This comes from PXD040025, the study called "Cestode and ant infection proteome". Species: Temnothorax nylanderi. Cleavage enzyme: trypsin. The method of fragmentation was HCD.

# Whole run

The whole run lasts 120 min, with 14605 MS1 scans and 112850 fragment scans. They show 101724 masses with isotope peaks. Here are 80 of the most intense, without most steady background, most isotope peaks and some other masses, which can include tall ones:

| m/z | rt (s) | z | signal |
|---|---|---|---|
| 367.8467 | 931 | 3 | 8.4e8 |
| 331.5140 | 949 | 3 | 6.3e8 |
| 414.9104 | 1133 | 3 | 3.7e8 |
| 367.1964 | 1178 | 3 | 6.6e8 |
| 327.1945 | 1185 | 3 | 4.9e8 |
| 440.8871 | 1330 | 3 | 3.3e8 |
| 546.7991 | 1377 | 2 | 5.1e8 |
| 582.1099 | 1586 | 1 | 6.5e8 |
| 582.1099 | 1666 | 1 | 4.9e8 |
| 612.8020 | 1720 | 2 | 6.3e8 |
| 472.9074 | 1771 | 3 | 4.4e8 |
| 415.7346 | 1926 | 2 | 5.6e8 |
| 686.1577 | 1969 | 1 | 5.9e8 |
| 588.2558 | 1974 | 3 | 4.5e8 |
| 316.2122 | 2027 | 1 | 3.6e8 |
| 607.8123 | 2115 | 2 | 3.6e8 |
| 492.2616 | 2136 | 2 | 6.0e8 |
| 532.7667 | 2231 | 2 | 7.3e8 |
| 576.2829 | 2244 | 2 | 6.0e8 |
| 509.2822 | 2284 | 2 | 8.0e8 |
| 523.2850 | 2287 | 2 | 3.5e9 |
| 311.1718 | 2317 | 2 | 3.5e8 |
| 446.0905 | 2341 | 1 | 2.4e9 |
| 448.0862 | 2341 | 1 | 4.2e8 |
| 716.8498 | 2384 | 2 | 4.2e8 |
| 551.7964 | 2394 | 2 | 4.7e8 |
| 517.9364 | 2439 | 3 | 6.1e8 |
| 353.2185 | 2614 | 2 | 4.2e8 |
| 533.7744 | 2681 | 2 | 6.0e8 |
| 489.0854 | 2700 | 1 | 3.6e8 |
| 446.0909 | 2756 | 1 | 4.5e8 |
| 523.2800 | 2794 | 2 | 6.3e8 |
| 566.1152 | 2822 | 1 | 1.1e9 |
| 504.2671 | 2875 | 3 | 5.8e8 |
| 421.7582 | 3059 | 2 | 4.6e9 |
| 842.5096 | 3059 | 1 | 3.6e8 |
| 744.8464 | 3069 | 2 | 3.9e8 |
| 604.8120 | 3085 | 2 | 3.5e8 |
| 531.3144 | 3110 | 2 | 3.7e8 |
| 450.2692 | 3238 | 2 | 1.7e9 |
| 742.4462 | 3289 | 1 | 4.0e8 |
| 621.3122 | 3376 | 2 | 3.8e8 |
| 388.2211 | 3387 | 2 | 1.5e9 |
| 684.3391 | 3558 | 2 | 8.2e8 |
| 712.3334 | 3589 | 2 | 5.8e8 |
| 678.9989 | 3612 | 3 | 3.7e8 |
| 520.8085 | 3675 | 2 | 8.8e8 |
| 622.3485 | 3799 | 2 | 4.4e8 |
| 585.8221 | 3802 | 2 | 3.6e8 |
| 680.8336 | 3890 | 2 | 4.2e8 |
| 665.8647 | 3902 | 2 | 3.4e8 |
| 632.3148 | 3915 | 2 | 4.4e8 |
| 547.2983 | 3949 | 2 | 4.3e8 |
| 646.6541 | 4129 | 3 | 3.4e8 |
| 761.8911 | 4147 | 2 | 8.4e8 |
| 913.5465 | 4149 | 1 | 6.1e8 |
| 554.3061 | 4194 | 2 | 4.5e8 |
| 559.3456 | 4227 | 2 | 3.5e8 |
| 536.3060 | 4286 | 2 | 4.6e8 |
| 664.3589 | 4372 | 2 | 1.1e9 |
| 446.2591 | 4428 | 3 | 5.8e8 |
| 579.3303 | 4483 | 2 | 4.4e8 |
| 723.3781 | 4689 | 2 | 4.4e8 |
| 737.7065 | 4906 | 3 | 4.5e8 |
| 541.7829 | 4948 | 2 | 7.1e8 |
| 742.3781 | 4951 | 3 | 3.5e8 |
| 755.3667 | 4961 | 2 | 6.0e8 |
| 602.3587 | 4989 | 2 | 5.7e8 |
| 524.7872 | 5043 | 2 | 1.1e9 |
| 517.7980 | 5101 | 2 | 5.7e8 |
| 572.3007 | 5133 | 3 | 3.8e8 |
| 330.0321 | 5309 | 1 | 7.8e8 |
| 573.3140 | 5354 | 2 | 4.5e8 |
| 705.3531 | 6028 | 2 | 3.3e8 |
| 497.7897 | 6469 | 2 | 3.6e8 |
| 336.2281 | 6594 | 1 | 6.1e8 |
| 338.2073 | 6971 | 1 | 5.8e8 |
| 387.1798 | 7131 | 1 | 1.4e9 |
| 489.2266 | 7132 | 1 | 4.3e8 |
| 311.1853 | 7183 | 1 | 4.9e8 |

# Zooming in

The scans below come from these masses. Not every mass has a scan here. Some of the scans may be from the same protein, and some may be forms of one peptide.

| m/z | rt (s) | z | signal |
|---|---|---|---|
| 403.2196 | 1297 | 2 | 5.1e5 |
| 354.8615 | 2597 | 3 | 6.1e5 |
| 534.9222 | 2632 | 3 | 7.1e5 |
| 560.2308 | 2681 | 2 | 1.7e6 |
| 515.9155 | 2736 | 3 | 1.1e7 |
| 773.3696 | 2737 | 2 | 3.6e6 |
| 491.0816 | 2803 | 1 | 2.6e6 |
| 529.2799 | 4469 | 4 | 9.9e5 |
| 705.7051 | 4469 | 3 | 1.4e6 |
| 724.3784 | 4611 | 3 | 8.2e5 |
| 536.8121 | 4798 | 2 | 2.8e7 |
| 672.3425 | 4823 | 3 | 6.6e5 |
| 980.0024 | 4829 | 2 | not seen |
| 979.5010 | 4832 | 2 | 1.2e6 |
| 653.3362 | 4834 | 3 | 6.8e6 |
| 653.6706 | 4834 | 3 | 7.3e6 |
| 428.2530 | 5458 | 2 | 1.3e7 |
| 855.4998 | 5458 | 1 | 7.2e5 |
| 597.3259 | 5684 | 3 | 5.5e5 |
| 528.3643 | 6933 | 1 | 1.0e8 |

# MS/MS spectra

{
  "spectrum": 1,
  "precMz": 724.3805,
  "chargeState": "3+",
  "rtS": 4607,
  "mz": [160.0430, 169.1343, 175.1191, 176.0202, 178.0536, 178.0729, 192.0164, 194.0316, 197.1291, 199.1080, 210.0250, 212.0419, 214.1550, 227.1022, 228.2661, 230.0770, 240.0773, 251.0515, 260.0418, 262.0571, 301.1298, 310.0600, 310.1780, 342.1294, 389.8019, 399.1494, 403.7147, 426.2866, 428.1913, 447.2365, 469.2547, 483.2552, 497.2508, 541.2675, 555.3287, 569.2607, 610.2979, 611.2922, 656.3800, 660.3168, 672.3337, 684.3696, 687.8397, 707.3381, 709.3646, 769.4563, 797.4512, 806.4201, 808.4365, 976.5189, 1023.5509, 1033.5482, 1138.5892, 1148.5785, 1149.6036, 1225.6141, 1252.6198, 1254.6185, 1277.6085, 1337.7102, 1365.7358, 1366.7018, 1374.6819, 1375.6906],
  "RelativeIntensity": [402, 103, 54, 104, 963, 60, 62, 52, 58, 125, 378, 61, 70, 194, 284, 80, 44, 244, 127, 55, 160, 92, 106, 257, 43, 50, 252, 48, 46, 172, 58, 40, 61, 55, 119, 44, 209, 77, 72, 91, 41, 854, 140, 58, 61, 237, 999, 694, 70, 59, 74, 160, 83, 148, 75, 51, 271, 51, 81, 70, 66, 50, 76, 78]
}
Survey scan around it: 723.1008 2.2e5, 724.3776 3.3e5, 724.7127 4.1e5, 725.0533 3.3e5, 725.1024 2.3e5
Annotated peaks: 310.18 y2 | 447.24 y3 | 610.30 y4 | 709.36 y5 | 806.42 y6 | 403.71 y6(2+) | 976.52 y8 | 1033.55 y9 | 1148.58 y10 | 1277.61 y11 | 1374.68 y12 | 687.84 y12(2+) | 426.29 b3 | 555.33 b4 | 684.37 b5 | 797.45 b6 | 1023.55 b8 | 1138.59 b9 | 1252.62 b11 | 769.46 a6 | 169.13 internal PV-CO | 197.13 internal PV | 199.11 internal PE-CO | 227.10 internal PE | 230.08 internal DGG | 301.13 internal YH | 342.13 internal PED | 399.15 internal PEDG | 497.25 internal PVYH | 569.26 internal PEDGGL | 660.32 internal PVYHY | 1375.69 y12+i
First choice: [Carbamidomethyl]-RLVEELPEDGGLPVYHYK [65%]
Protein: Fatty acid synthase (LOC112456262, A0A6J1PYK4, Temnothorax curvispinosus), if the peptide is right

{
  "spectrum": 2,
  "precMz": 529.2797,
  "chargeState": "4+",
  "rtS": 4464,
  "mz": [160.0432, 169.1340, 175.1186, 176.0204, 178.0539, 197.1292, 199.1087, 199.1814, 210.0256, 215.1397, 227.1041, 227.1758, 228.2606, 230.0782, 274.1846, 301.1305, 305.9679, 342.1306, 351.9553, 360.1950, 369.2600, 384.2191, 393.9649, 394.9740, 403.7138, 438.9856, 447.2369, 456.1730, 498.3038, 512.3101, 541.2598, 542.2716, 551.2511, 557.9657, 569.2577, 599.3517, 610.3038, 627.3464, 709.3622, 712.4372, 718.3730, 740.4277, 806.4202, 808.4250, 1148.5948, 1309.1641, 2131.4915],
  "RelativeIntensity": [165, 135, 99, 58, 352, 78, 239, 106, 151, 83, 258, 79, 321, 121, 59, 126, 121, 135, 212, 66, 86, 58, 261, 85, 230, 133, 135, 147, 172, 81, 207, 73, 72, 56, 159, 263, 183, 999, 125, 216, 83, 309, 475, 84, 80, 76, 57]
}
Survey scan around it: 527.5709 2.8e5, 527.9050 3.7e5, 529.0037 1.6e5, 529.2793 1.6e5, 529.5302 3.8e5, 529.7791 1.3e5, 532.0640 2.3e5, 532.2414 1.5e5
Annotated peaks: 447.24 y3 | 610.30 y4 | 709.36 y5 | 806.42 y6 | 403.71 y6(2+) | 1148.59 y10 | 369.26 b3 | 498.30 b4 | 627.35 b5 | 740.43 b6 | 599.35 a5 | 712.44 a6 | 230.08 internal DGG | 342.13 internal PED | 360.20 internal PVY | 456.17 internal PEDGG | 569.26 internal PEDGGL
First choice: RLVEELPEDGGLPVYHYK [99%]
Protein: Fatty acid synthase (LOC112456262, A0A6J1PYK4, Temnothorax curvispinosus)

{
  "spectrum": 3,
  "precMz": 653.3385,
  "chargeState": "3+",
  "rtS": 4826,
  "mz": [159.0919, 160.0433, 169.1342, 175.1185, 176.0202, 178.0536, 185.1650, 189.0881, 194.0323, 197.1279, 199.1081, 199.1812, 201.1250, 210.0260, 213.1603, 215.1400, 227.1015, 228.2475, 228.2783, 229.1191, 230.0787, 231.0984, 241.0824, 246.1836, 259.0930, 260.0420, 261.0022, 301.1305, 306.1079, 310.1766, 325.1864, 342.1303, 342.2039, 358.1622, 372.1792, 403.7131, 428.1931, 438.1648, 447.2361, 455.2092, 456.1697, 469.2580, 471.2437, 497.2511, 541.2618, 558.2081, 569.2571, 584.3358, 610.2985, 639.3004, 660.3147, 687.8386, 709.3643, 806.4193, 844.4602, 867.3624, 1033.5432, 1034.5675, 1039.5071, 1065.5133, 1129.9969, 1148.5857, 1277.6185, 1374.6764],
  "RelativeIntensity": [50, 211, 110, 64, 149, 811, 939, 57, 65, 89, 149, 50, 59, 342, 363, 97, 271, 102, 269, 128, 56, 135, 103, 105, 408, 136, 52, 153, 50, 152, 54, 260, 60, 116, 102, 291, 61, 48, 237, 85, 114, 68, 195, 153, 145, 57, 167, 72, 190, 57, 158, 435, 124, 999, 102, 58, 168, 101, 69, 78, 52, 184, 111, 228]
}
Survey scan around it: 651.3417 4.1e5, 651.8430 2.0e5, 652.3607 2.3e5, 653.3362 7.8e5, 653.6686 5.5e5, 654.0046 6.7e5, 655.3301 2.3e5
Relative to scan 2, the neutral mass is about 156.10 Da lighter. Shared peaks include that scan's y3, y4, y5, y6, y6(2+) and y10. Shifted by that mass: that scan's b3 to 213.16 (b2 here), b4 to 342.20 (b3 here), b5 to 471.24 (b4 here), b6 to 584.34 (b5 here).
Annotated peaks: 310.18 y2 | 447.24 y3 | 610.30 y4 | 709.36 y5 | 806.42 y6 | 403.71 y6(2+) | 1033.54 y9 | 1148.59 y10 | 1277.62 y11 | 639.30 y11(2+) | 1374.68 y12 | 687.84 y12(2+) | 213.16 b2 | 342.20 b3 | 471.24 b4 | 584.34 b5 | 1039.51 b10 | 185.17 a2 | 169.13 internal PV-CO | 197.13 internal PV | 199.11 internal PE-CO | 201.13 internal VE-CO | 227.10 internal PE | 229.12 internal VE | 230.08 internal DGG | 231.10 internal EE-CO | 241.08 internal EE-H2O | 259.09 internal EE | 301.13 internal YH | 325.19 internal GGLP | 342.13 internal PED | 358.16 internal VEE | 372.18 internal EEL | 456.17 internal PEDGG | 497.25 internal PVYH | 569.26 internal PEDGGL | 660.31 internal PVYHY
First choice: LVEELPEDGGLPVYHYK [99%]
Protein: Fatty acid synthase (LOC112456262, A0A6J1PYK4, Temnothorax curvispinosus)

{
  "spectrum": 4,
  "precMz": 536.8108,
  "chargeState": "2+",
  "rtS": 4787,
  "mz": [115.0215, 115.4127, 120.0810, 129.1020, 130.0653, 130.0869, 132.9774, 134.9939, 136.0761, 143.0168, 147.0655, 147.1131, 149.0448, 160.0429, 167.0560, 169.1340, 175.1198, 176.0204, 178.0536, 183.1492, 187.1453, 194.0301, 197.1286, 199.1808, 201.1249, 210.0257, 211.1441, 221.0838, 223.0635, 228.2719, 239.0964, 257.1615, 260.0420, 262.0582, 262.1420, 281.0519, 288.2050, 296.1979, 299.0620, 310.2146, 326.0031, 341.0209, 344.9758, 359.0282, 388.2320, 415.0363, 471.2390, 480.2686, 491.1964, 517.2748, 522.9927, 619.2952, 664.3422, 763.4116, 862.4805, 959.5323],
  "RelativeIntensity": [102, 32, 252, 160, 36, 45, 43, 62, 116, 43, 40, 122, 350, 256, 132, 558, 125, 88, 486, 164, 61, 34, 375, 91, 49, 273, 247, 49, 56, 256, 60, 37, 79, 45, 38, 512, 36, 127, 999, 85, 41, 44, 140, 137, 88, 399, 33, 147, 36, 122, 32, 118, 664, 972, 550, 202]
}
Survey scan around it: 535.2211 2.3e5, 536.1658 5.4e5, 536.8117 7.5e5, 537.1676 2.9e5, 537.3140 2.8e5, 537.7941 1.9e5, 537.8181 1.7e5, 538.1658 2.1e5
Annotated peaks: 175.12 y1 | 388.23 y3 | 517.27 y4 | 664.34 y5 | 763.41 y6 | 862.48 y7 | 959.53 y8 | 480.27 y8(2+) | 211.14 b2 | 310.21 b3 | 257.16 y2-NH3 | 183.15 a2 | 296.20 internal PVV | 120.08 immonium F
First choice: LPVVFENVR [99%]
Protein: Fatty acid synthase (LOC112456262, A0A6J1PYK4, Temnothorax curvispinosus)

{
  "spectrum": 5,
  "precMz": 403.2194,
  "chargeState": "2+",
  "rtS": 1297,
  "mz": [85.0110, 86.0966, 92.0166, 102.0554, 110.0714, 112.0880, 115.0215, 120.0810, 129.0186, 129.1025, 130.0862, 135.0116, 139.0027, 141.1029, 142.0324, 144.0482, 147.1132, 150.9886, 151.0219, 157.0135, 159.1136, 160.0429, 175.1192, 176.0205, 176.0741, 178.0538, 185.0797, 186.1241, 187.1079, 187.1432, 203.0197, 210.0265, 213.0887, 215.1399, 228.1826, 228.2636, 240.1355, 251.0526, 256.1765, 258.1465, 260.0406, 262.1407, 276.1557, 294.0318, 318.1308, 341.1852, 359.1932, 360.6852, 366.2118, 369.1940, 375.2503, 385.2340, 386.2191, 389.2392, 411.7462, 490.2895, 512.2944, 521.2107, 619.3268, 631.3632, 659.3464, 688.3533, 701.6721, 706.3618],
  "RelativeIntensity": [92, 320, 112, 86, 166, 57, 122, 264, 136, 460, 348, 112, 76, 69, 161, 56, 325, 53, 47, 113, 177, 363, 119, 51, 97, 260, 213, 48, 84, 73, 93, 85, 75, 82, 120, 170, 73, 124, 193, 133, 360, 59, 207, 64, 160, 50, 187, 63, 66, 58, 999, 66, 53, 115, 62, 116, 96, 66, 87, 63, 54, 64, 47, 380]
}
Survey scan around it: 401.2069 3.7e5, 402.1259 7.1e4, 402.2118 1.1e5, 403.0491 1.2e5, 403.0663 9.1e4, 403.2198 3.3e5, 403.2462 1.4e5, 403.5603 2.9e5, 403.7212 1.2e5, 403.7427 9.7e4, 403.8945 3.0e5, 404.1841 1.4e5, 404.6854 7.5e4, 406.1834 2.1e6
Annotated peaks: 147.11 y1 | 276.16 y2 | 389.24 y3 | 490.29 y4 | 619.33 y5 | 706.36 y6 | 187.11 b2 | 129.10 y1-H2O | 130.09 y1-NH3 | 258.15 y2-H2O | 688.35 y6-H2O | 159.11 a2 | 318.13 internal SET | 86.10 immonium L/I | 102.06 immonium E
First choice: VSETIEK [95%]
Protein: Fatty acid synthase (LOC112456262, A0A6J1PYK4, Temnothorax curvispinosus)

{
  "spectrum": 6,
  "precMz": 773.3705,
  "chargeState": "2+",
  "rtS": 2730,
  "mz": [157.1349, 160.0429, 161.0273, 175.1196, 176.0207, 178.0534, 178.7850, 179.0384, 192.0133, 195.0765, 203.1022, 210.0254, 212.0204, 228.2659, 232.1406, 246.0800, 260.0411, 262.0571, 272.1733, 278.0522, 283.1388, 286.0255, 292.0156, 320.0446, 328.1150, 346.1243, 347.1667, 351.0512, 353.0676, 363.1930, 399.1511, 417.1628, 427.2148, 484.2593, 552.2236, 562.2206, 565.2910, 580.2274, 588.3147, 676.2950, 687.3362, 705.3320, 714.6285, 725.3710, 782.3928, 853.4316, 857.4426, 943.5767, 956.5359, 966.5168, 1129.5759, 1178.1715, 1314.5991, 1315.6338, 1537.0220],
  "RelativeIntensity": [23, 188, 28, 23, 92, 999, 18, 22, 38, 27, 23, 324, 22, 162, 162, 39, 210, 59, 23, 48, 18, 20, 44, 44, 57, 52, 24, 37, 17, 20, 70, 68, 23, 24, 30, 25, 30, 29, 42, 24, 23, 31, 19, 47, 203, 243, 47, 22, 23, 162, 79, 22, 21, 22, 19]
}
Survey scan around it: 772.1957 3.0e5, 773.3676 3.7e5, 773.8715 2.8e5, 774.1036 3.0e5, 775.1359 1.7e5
Annotated peaks: 175.12 y1 | 232.14 y2 | 347.17 y3 | 588.31 y5 | 725.37 y6 | 782.39 y7 | 853.43 y8 | 427.21 y8(2+) | 966.52 y9 | 1129.58 y10 | 565.29 y10(2+) | 1315.63 y12 | 346.12 b3 | 417.16 b4 | 580.23 b5 | 1314.60 b12 | 328.12 b3-H2O | 399.15 b4-H2O | 562.22 b5-H2O | 203.10 a2
First choice: ETDAYLAGHQIDGR [99%]
Protein: Fatty acid synthase (LOC112456262, A0A6J1PYK4, Temnothorax curvispinosus)

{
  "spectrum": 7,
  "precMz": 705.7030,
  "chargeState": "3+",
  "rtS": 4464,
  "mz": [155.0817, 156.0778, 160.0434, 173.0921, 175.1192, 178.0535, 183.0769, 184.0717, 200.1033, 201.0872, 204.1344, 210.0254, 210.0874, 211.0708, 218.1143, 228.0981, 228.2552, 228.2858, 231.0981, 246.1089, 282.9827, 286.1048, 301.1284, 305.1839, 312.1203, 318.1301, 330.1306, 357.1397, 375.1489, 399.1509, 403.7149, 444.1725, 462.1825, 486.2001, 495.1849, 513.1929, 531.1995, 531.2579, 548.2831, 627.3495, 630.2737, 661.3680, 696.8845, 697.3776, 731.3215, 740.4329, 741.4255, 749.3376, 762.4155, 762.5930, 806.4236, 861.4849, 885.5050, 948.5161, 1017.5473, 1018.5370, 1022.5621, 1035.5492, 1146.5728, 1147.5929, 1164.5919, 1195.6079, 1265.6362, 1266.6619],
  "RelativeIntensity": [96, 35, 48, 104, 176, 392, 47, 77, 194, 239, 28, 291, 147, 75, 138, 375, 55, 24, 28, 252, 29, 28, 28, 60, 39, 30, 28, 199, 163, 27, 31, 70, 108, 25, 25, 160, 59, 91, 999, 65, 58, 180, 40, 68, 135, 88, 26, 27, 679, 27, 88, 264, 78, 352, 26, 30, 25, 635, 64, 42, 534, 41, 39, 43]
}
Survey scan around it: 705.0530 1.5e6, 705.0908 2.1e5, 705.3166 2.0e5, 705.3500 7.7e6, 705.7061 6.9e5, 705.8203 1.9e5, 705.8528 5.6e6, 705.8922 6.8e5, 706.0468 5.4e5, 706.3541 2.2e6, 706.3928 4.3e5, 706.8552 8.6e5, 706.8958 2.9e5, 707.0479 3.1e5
Annotated peaks: nothing assigned
First choice: no peptide assigned

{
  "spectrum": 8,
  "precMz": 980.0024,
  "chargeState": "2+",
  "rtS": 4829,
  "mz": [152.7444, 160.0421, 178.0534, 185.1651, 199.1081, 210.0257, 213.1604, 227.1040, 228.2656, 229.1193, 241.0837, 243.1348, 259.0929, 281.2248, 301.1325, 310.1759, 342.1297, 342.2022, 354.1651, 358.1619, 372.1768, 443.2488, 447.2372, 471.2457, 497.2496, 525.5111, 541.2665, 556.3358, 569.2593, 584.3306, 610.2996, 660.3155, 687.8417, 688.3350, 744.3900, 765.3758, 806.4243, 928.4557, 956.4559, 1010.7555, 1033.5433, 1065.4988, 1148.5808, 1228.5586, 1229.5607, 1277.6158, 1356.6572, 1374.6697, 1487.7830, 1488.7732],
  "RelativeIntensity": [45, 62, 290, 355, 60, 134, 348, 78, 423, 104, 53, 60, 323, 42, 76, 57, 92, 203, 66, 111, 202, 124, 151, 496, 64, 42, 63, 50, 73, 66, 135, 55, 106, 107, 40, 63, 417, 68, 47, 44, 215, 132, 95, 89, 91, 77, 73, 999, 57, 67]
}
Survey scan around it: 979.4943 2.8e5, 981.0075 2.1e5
Annotated peaks: 310.18 y2 | 447.24 y3 | 610.30 y4 | 806.42 y6 | 1033.54 y9 | 1148.58 y10 | 1277.62 y11 | 1374.67 y12 | 687.84 y12(2+) | 744.39 y13(2+) | 213.16 b2 | 342.20 b3 | 471.25 b4 | 584.33 b5 | 1356.66 y12-H2O | 185.17 a2 | 443.25 a4 | 556.34 a5 | 199.11 internal PE-CO | 227.10 internal PE | 229.12 internal VE | 241.08 internal EE-H2O | 243.13 internal EL | 259.09 internal EE | 301.13 internal YH | 342.13 internal PED | 354.17 internal EEL-H2O | 358.16 internal VEE | 372.18 internal EEL | 497.25 internal PVYH | 569.26 internal PEDGGL | 660.32 internal PVYHY
First choice: LVEELPEDGGLPVYHYK with an M+1 precursor [99%]
Protein: Fatty acid synthase (LOC112456262, A0A6J1PYK4, Temnothorax curvispinosus)

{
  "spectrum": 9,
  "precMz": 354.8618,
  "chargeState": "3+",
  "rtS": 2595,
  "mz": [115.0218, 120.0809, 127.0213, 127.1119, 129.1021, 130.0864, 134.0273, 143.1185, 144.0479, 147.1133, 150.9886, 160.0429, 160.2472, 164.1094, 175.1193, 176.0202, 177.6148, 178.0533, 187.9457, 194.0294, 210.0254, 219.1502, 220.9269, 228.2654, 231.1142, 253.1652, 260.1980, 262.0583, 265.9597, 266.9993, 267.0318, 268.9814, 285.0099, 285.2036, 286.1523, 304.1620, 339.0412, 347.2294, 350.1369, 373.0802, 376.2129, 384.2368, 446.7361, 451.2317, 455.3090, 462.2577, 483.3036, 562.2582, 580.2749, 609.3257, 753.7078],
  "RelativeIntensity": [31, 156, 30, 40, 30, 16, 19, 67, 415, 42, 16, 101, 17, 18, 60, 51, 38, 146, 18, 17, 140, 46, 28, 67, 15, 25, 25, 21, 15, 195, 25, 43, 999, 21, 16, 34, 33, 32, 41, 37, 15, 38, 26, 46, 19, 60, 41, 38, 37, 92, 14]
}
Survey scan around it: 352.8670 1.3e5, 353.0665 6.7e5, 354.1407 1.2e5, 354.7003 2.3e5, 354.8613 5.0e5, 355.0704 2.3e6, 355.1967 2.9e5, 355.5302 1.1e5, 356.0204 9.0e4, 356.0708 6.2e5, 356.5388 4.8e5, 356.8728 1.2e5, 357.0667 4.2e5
Annotated peaks: 175.12 y1 | 304.16 y2 | 451.23 y3 | 580.27 y4 | 446.74 y7(2+) | 164.11 b2(2+) | 384.24 b3 | 483.30 b4 | 286.15 y2-H2O | 562.26 y4-H2O | 143.12 a1 | 455.31 a4 | 120.08 immonium F
First choice: [Carbamidomethyl]-LRGVEFER [70%]
Protein: Fatty acid synthase (LOC112456262, A0A6J1PYK4, Temnothorax curvispinosus), if the peptide is right

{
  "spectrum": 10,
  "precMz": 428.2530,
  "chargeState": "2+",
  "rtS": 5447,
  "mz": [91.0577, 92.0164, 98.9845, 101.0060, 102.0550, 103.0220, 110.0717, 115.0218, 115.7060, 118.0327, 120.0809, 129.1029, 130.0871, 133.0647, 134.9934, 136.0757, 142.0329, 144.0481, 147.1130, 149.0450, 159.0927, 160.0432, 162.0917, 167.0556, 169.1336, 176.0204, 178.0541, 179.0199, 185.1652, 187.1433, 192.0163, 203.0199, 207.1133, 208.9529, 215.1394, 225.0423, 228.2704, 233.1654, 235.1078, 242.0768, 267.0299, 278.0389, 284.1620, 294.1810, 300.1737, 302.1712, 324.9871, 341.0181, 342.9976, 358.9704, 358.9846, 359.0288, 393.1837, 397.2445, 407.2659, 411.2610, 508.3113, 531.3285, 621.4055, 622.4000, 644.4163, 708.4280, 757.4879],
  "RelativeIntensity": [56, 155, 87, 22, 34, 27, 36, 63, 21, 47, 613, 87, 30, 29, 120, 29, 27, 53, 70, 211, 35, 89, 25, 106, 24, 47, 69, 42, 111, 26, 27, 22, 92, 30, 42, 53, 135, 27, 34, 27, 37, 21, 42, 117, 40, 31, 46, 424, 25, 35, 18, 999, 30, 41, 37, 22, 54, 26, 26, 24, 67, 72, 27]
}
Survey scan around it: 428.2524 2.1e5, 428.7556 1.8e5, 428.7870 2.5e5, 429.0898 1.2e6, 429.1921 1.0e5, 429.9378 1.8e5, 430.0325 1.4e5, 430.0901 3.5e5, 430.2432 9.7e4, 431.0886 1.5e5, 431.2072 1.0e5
Annotated peaks: 147.11 y1 | 294.18 y2 | 407.27 y3 | 508.31 y4 | 708.43 y6 | 235.11 b2 | 129.10 y1-H2O | 130.09 y1-NH3 | 207.11 a2 | 284.16 internal SIT-H2O | 302.17 internal SIT | 120.08 immonium F
First choice: FSITIFK [99%]
Protein: Fatty acid synthase (LOC112456262, A0A6J1PYK4, Temnothorax curvispinosus)

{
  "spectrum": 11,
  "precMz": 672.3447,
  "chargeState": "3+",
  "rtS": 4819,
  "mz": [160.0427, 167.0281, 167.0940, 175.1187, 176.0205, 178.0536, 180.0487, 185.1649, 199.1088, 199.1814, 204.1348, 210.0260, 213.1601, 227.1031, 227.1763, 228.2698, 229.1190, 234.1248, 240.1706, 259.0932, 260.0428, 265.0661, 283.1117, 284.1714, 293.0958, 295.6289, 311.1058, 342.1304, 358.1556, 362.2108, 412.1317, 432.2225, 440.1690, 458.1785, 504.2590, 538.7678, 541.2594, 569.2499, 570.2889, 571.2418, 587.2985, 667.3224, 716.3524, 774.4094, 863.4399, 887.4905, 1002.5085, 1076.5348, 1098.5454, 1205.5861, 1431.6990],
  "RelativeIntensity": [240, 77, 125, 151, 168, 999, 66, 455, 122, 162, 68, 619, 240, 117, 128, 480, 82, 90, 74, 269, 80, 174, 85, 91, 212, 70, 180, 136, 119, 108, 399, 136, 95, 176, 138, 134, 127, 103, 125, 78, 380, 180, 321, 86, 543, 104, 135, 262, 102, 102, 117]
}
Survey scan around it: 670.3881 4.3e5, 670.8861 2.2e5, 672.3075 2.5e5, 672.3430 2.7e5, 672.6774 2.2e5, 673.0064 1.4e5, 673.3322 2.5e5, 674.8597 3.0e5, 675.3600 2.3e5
Annotated peaks: 504.26 y3 | 667.32 y4 | 863.44 y6 | 432.22 y6(2+) | 1205.59 y10 | 1431.70 y12 | 716.35 y12(2+) | 213.16 b2 | 185.16 a2 | 342.13 internal PED
First choice: LVEELPEDGGLPVYH[Carbamidomethyl]YK [30%] or LVEELPEDGGLPVYHYK[Carbamidomethyl] [5%]
Protein: Fatty acid synthase (LOC112456262, A0A6J1PYK4, Temnothorax curvispinosus), if the peptide is right

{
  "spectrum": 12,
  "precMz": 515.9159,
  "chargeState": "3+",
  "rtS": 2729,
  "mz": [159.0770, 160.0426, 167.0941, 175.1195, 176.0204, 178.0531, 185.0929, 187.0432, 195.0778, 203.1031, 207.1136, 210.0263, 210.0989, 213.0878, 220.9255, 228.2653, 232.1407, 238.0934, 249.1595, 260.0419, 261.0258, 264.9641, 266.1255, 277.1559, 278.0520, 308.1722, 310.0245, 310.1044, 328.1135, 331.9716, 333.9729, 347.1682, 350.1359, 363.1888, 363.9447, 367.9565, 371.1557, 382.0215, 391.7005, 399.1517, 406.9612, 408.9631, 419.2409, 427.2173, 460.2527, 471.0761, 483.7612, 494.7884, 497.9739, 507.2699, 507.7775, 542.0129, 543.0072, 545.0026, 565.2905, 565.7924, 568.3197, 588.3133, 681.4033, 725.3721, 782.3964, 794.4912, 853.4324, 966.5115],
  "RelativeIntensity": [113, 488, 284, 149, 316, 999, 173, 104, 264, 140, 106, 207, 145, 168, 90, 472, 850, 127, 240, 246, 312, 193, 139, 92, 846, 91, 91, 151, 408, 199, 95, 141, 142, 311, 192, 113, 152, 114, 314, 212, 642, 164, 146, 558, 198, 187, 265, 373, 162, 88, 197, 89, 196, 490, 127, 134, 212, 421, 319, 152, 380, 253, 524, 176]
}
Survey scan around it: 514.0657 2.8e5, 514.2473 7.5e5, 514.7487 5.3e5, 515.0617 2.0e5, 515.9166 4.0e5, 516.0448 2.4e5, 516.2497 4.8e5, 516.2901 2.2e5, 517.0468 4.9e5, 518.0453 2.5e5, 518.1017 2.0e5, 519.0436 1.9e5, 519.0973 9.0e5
Same neutral mass as scan 6, at another charge and at about the same time. Shared peaks include scan 6's y3, y5, y6, y7, y8, y8(2+), y9 and y10(2+).
Annotated peaks: 175.12 y1 | 232.14 y2 | 347.17 y3 | 460.25 y4 | 588.31 y5 | 725.37 y6 | 363.19 y6(2+) | 782.40 y7 | 391.70 y7(2+) | 853.43 y8 | 427.22 y8(2+) | 966.51 y9 | 483.76 y9(2+) | 565.29 y10(2+) | 213.09 b2-H2O | 328.11 b3-H2O | 399.15 b4-H2O | 203.10 a2 | 266.13 internal AGH | 350.14 internal DAY | 565.79 y10(2+)+i
First choice: ETDAYLAGHQIDGR [99%]
Protein: Fatty acid synthase (LOC112456262, A0A6J1PYK4, Temnothorax curvispinosus)

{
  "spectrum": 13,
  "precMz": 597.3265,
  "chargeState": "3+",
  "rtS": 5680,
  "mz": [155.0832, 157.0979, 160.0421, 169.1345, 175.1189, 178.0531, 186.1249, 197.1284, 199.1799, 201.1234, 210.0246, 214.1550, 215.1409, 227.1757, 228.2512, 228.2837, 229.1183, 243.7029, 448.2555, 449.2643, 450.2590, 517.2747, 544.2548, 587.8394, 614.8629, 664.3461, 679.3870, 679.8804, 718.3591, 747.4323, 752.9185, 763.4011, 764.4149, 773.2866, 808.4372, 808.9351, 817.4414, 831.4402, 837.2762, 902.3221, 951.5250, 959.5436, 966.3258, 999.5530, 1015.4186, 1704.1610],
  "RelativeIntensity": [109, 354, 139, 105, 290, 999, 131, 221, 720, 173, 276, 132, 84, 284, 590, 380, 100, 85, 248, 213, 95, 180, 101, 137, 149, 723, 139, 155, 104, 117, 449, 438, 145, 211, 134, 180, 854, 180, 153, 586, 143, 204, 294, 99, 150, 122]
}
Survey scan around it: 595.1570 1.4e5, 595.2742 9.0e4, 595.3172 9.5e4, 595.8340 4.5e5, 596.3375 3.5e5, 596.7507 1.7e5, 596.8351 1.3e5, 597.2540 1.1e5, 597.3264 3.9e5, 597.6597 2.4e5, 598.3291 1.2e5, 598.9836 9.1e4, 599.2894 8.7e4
Against scan 4, this peptide measures about 717.35 Da heavier. Shared peaks include scan 4's y1, y4, y5, y6 and y8.
Annotated peaks: 175.12 y1 | 517.27 y4 | 664.35 y5 | 763.40 y6 | 959.54 y8 | 614.86 y10(2+) | 679.39 y11(2+) | 752.92 y12(2+) | 817.44 y13(2+) | 157.10 b2 | 718.36 b6 | 831.44 b7 | 808.44 b14(2+) | 808.94 y13-NH3(2+)
First choice: GVEFERLPVVFENVR [99%]
Protein: Fatty acid synthase (LOC112456262, A0A6J1PYK4, Temnothorax curvispinosus)

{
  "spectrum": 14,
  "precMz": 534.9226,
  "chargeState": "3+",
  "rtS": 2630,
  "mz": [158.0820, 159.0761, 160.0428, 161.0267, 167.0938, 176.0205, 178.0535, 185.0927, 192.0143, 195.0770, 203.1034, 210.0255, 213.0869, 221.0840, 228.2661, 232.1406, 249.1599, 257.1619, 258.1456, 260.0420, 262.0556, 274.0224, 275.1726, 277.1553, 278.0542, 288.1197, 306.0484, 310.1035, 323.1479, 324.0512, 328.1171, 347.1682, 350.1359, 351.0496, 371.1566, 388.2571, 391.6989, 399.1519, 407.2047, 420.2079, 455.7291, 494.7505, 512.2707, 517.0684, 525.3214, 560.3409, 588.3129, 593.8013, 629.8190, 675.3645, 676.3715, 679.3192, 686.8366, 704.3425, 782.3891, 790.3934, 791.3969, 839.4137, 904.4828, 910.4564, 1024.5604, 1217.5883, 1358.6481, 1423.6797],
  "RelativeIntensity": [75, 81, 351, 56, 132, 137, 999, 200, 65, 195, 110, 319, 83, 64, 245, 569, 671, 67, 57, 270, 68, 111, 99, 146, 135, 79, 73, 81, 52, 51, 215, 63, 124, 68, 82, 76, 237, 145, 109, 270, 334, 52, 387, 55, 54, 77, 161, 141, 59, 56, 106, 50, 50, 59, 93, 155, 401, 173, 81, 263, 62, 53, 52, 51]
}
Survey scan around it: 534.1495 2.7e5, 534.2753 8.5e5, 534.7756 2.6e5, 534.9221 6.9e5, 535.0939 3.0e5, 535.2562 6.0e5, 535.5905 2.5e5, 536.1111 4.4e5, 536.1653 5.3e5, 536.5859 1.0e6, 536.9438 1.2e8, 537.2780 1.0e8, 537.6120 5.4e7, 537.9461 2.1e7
Relative to scan 6, this peptide measures about 57.02 Da heavier. The peaks in common include that scan's y2, y3 and y5. Moved by the same mass, divided by the ion's charge: scan 6's y6 to 782.39, y7 to 839.41, y8 to 910.46, y8(2+) to 455.73, y10(2+) to 593.80.
Annotated peaks: 232.14 y2 | 347.17 y3 | 588.31 y5 | 782.39 y6 | 391.70 y6(2+) | 839.41 y7 | 420.21 y7(2+) | 910.46 y8 | 455.73 y8(2+) | 512.27 y9(2+) | 593.80 y10(2+) | 686.84 y12(2+) | 213.09 b2-H2O | 328.12 b3-H2O | 399.15 b4-H2O | 203.10 a2 | 288.12 internal TDA | 323.15 internal AGH[Carbamidomethyl] | 350.14 internal DAY
First choice: ETDAYLAGH[Carbamidomethyl]QIDGR [90%]
Protein: Fatty acid synthase (LOC112456262, A0A6J1PYK4, Temnothorax curvispinosus)

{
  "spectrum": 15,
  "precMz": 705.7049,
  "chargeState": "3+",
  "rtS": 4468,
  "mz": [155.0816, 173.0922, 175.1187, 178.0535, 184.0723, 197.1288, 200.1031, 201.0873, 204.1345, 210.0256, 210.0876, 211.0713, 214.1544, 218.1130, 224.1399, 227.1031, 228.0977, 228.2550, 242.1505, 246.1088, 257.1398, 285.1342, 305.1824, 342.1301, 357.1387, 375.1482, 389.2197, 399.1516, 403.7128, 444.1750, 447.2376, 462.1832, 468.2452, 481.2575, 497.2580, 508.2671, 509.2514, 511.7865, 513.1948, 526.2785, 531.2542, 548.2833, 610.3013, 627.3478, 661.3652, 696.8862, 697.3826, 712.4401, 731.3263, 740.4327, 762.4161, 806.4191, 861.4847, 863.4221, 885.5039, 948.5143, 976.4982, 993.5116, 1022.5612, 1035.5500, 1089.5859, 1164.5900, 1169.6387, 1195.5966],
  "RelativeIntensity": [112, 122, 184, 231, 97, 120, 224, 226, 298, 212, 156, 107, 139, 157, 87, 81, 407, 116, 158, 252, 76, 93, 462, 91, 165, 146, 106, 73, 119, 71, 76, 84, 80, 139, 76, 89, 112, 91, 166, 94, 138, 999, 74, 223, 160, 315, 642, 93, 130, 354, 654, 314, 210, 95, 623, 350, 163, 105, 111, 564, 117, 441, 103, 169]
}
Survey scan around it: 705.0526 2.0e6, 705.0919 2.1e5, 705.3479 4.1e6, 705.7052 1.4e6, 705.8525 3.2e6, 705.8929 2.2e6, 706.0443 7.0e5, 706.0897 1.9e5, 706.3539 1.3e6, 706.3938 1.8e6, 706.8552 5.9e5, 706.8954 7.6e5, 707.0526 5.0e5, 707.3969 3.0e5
Annotated peaks: 447.24 y3 | 610.30 y4 | 806.42 y6 | 403.71 y6(2+) | 627.35 b5 | 740.43 b6 | 1195.60 b11 | 948.51 b8-H2O | 712.44 a6
First choice: RLVEELPEDGGLPVYHYK with an M+1 precursor [75%]
Protein: Fatty acid synthase (LOC112456262, A0A6J1PYK4, Temnothorax curvispinosus), if the peptide is right

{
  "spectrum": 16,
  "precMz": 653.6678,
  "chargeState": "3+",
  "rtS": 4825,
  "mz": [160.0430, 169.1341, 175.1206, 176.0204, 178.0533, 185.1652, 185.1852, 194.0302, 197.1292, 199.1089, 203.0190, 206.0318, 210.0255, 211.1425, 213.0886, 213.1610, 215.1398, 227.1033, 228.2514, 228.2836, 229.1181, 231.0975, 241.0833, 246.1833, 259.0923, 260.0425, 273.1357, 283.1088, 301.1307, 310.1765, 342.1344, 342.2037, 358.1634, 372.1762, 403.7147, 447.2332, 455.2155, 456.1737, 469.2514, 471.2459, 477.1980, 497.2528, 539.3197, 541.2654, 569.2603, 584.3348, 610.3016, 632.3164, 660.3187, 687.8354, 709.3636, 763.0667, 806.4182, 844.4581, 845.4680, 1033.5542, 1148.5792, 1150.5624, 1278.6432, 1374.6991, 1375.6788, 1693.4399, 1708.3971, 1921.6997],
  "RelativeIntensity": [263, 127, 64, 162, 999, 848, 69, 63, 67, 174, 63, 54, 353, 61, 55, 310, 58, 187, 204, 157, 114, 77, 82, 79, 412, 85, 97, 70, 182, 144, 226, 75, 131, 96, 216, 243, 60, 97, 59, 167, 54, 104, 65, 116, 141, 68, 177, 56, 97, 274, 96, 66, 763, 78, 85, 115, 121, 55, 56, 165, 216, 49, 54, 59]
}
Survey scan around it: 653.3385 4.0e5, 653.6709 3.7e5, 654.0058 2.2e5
Annotated peaks: 310.18 y2 | 447.23 y3 | 610.30 y4 | 709.36 y5 | 806.42 y6 | 403.71 y6(2+) | 1033.55 y9 | 1148.58 y10 | 687.84 y12(2+) | 213.16 b2 | 342.20 b3 | 471.25 b4 | 584.33 b5 | 185.17 a2 | 358.16 internal VEE | 372.18 internal EEL | 455.22 internal LPED | 456.17 internal PEDGG | 497.25 internal PVYH | 569.26 internal PEDGGL | 660.32 internal PVYHY
First choice: LVEELPEDGGLPVYHYK with an M+1 precursor [99%]
Protein: Fatty acid synthase (LOC112456262, A0A6J1PYK4, Temnothorax curvispinosus)

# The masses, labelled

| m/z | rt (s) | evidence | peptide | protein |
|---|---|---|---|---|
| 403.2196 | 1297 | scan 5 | VSETIEK | Fatty acid synthase (A0A6J1PYK4) |
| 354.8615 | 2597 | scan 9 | [Carbamidomethyl]-LRGVEFER (uncertain) | Fatty acid synthase (A0A6J1PYK4), if the peptide is right |
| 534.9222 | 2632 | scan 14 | ETDAYLAGH[Carbamidomethyl]QIDGR | Fatty acid synthase (A0A6J1PYK4) |
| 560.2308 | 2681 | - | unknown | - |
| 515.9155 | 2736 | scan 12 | ETDAYLAGHQIDGR | Fatty acid synthase (A0A6J1PYK4) |
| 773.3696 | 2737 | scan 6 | ETDAYLAGHQIDGR | Fatty acid synthase (A0A6J1PYK4) |
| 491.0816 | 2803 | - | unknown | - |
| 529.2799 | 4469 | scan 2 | RLVEELPEDGGLPVYHYK | Fatty acid synthase (A0A6J1PYK4) |
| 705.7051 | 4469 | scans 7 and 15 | RLVEELPEDGGLPVYHYK with an M+1 precursor (uncertain) | Fatty acid synthase (A0A6J1PYK4), if the peptide is right |
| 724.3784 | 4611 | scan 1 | [Carbamidomethyl]-RLVEELPEDGGLPVYHYK (uncertain) | Fatty acid synthase (A0A6J1PYK4), if the peptide is right |
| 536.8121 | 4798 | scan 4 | LPVVFENVR | Fatty acid synthase (A0A6J1PYK4) |
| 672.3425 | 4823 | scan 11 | LVEELPEDGGLPVYH[Carbamidomethyl]YK (only a guess) | Fatty acid synthase (A0A6J1PYK4), if the peptide is right |
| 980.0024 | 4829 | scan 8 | LVEELPEDGGLPVYHYK with an M+1 precursor | Fatty acid synthase (A0A6J1PYK4) |
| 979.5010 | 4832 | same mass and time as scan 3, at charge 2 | LVEELPEDGGLPVYHYK | Fatty acid synthase (A0A6J1PYK4) |
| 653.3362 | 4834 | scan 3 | LVEELPEDGGLPVYHYK | Fatty acid synthase (A0A6J1PYK4) |
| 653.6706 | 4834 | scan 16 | LVEELPEDGGLPVYHYK with an M+1 precursor | Fatty acid synthase (A0A6J1PYK4) |
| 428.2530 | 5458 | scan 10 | FSITIFK | Fatty acid synthase (A0A6J1PYK4) |
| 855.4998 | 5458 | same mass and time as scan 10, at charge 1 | FSITIFK | Fatty acid synthase (A0A6J1PYK4) |
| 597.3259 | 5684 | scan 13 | GVEFERLPVVFENVR | Fatty acid synthase (A0A6J1PYK4) |
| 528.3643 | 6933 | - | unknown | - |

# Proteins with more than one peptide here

- Scans 2, 3, 4, 5, 6, 8, 10, 12, 13, 14 and 16: 7 peptides of Fatty acid synthase (LOC112456262, A0A6J1PYK4, Temnothorax curvispinosus). These scans cover residues 895-908, 929-943, 958-964, 985-991 and 1090-1107 of its 2414 residues. Scans 1, 9, 11 and 15 may belong here too.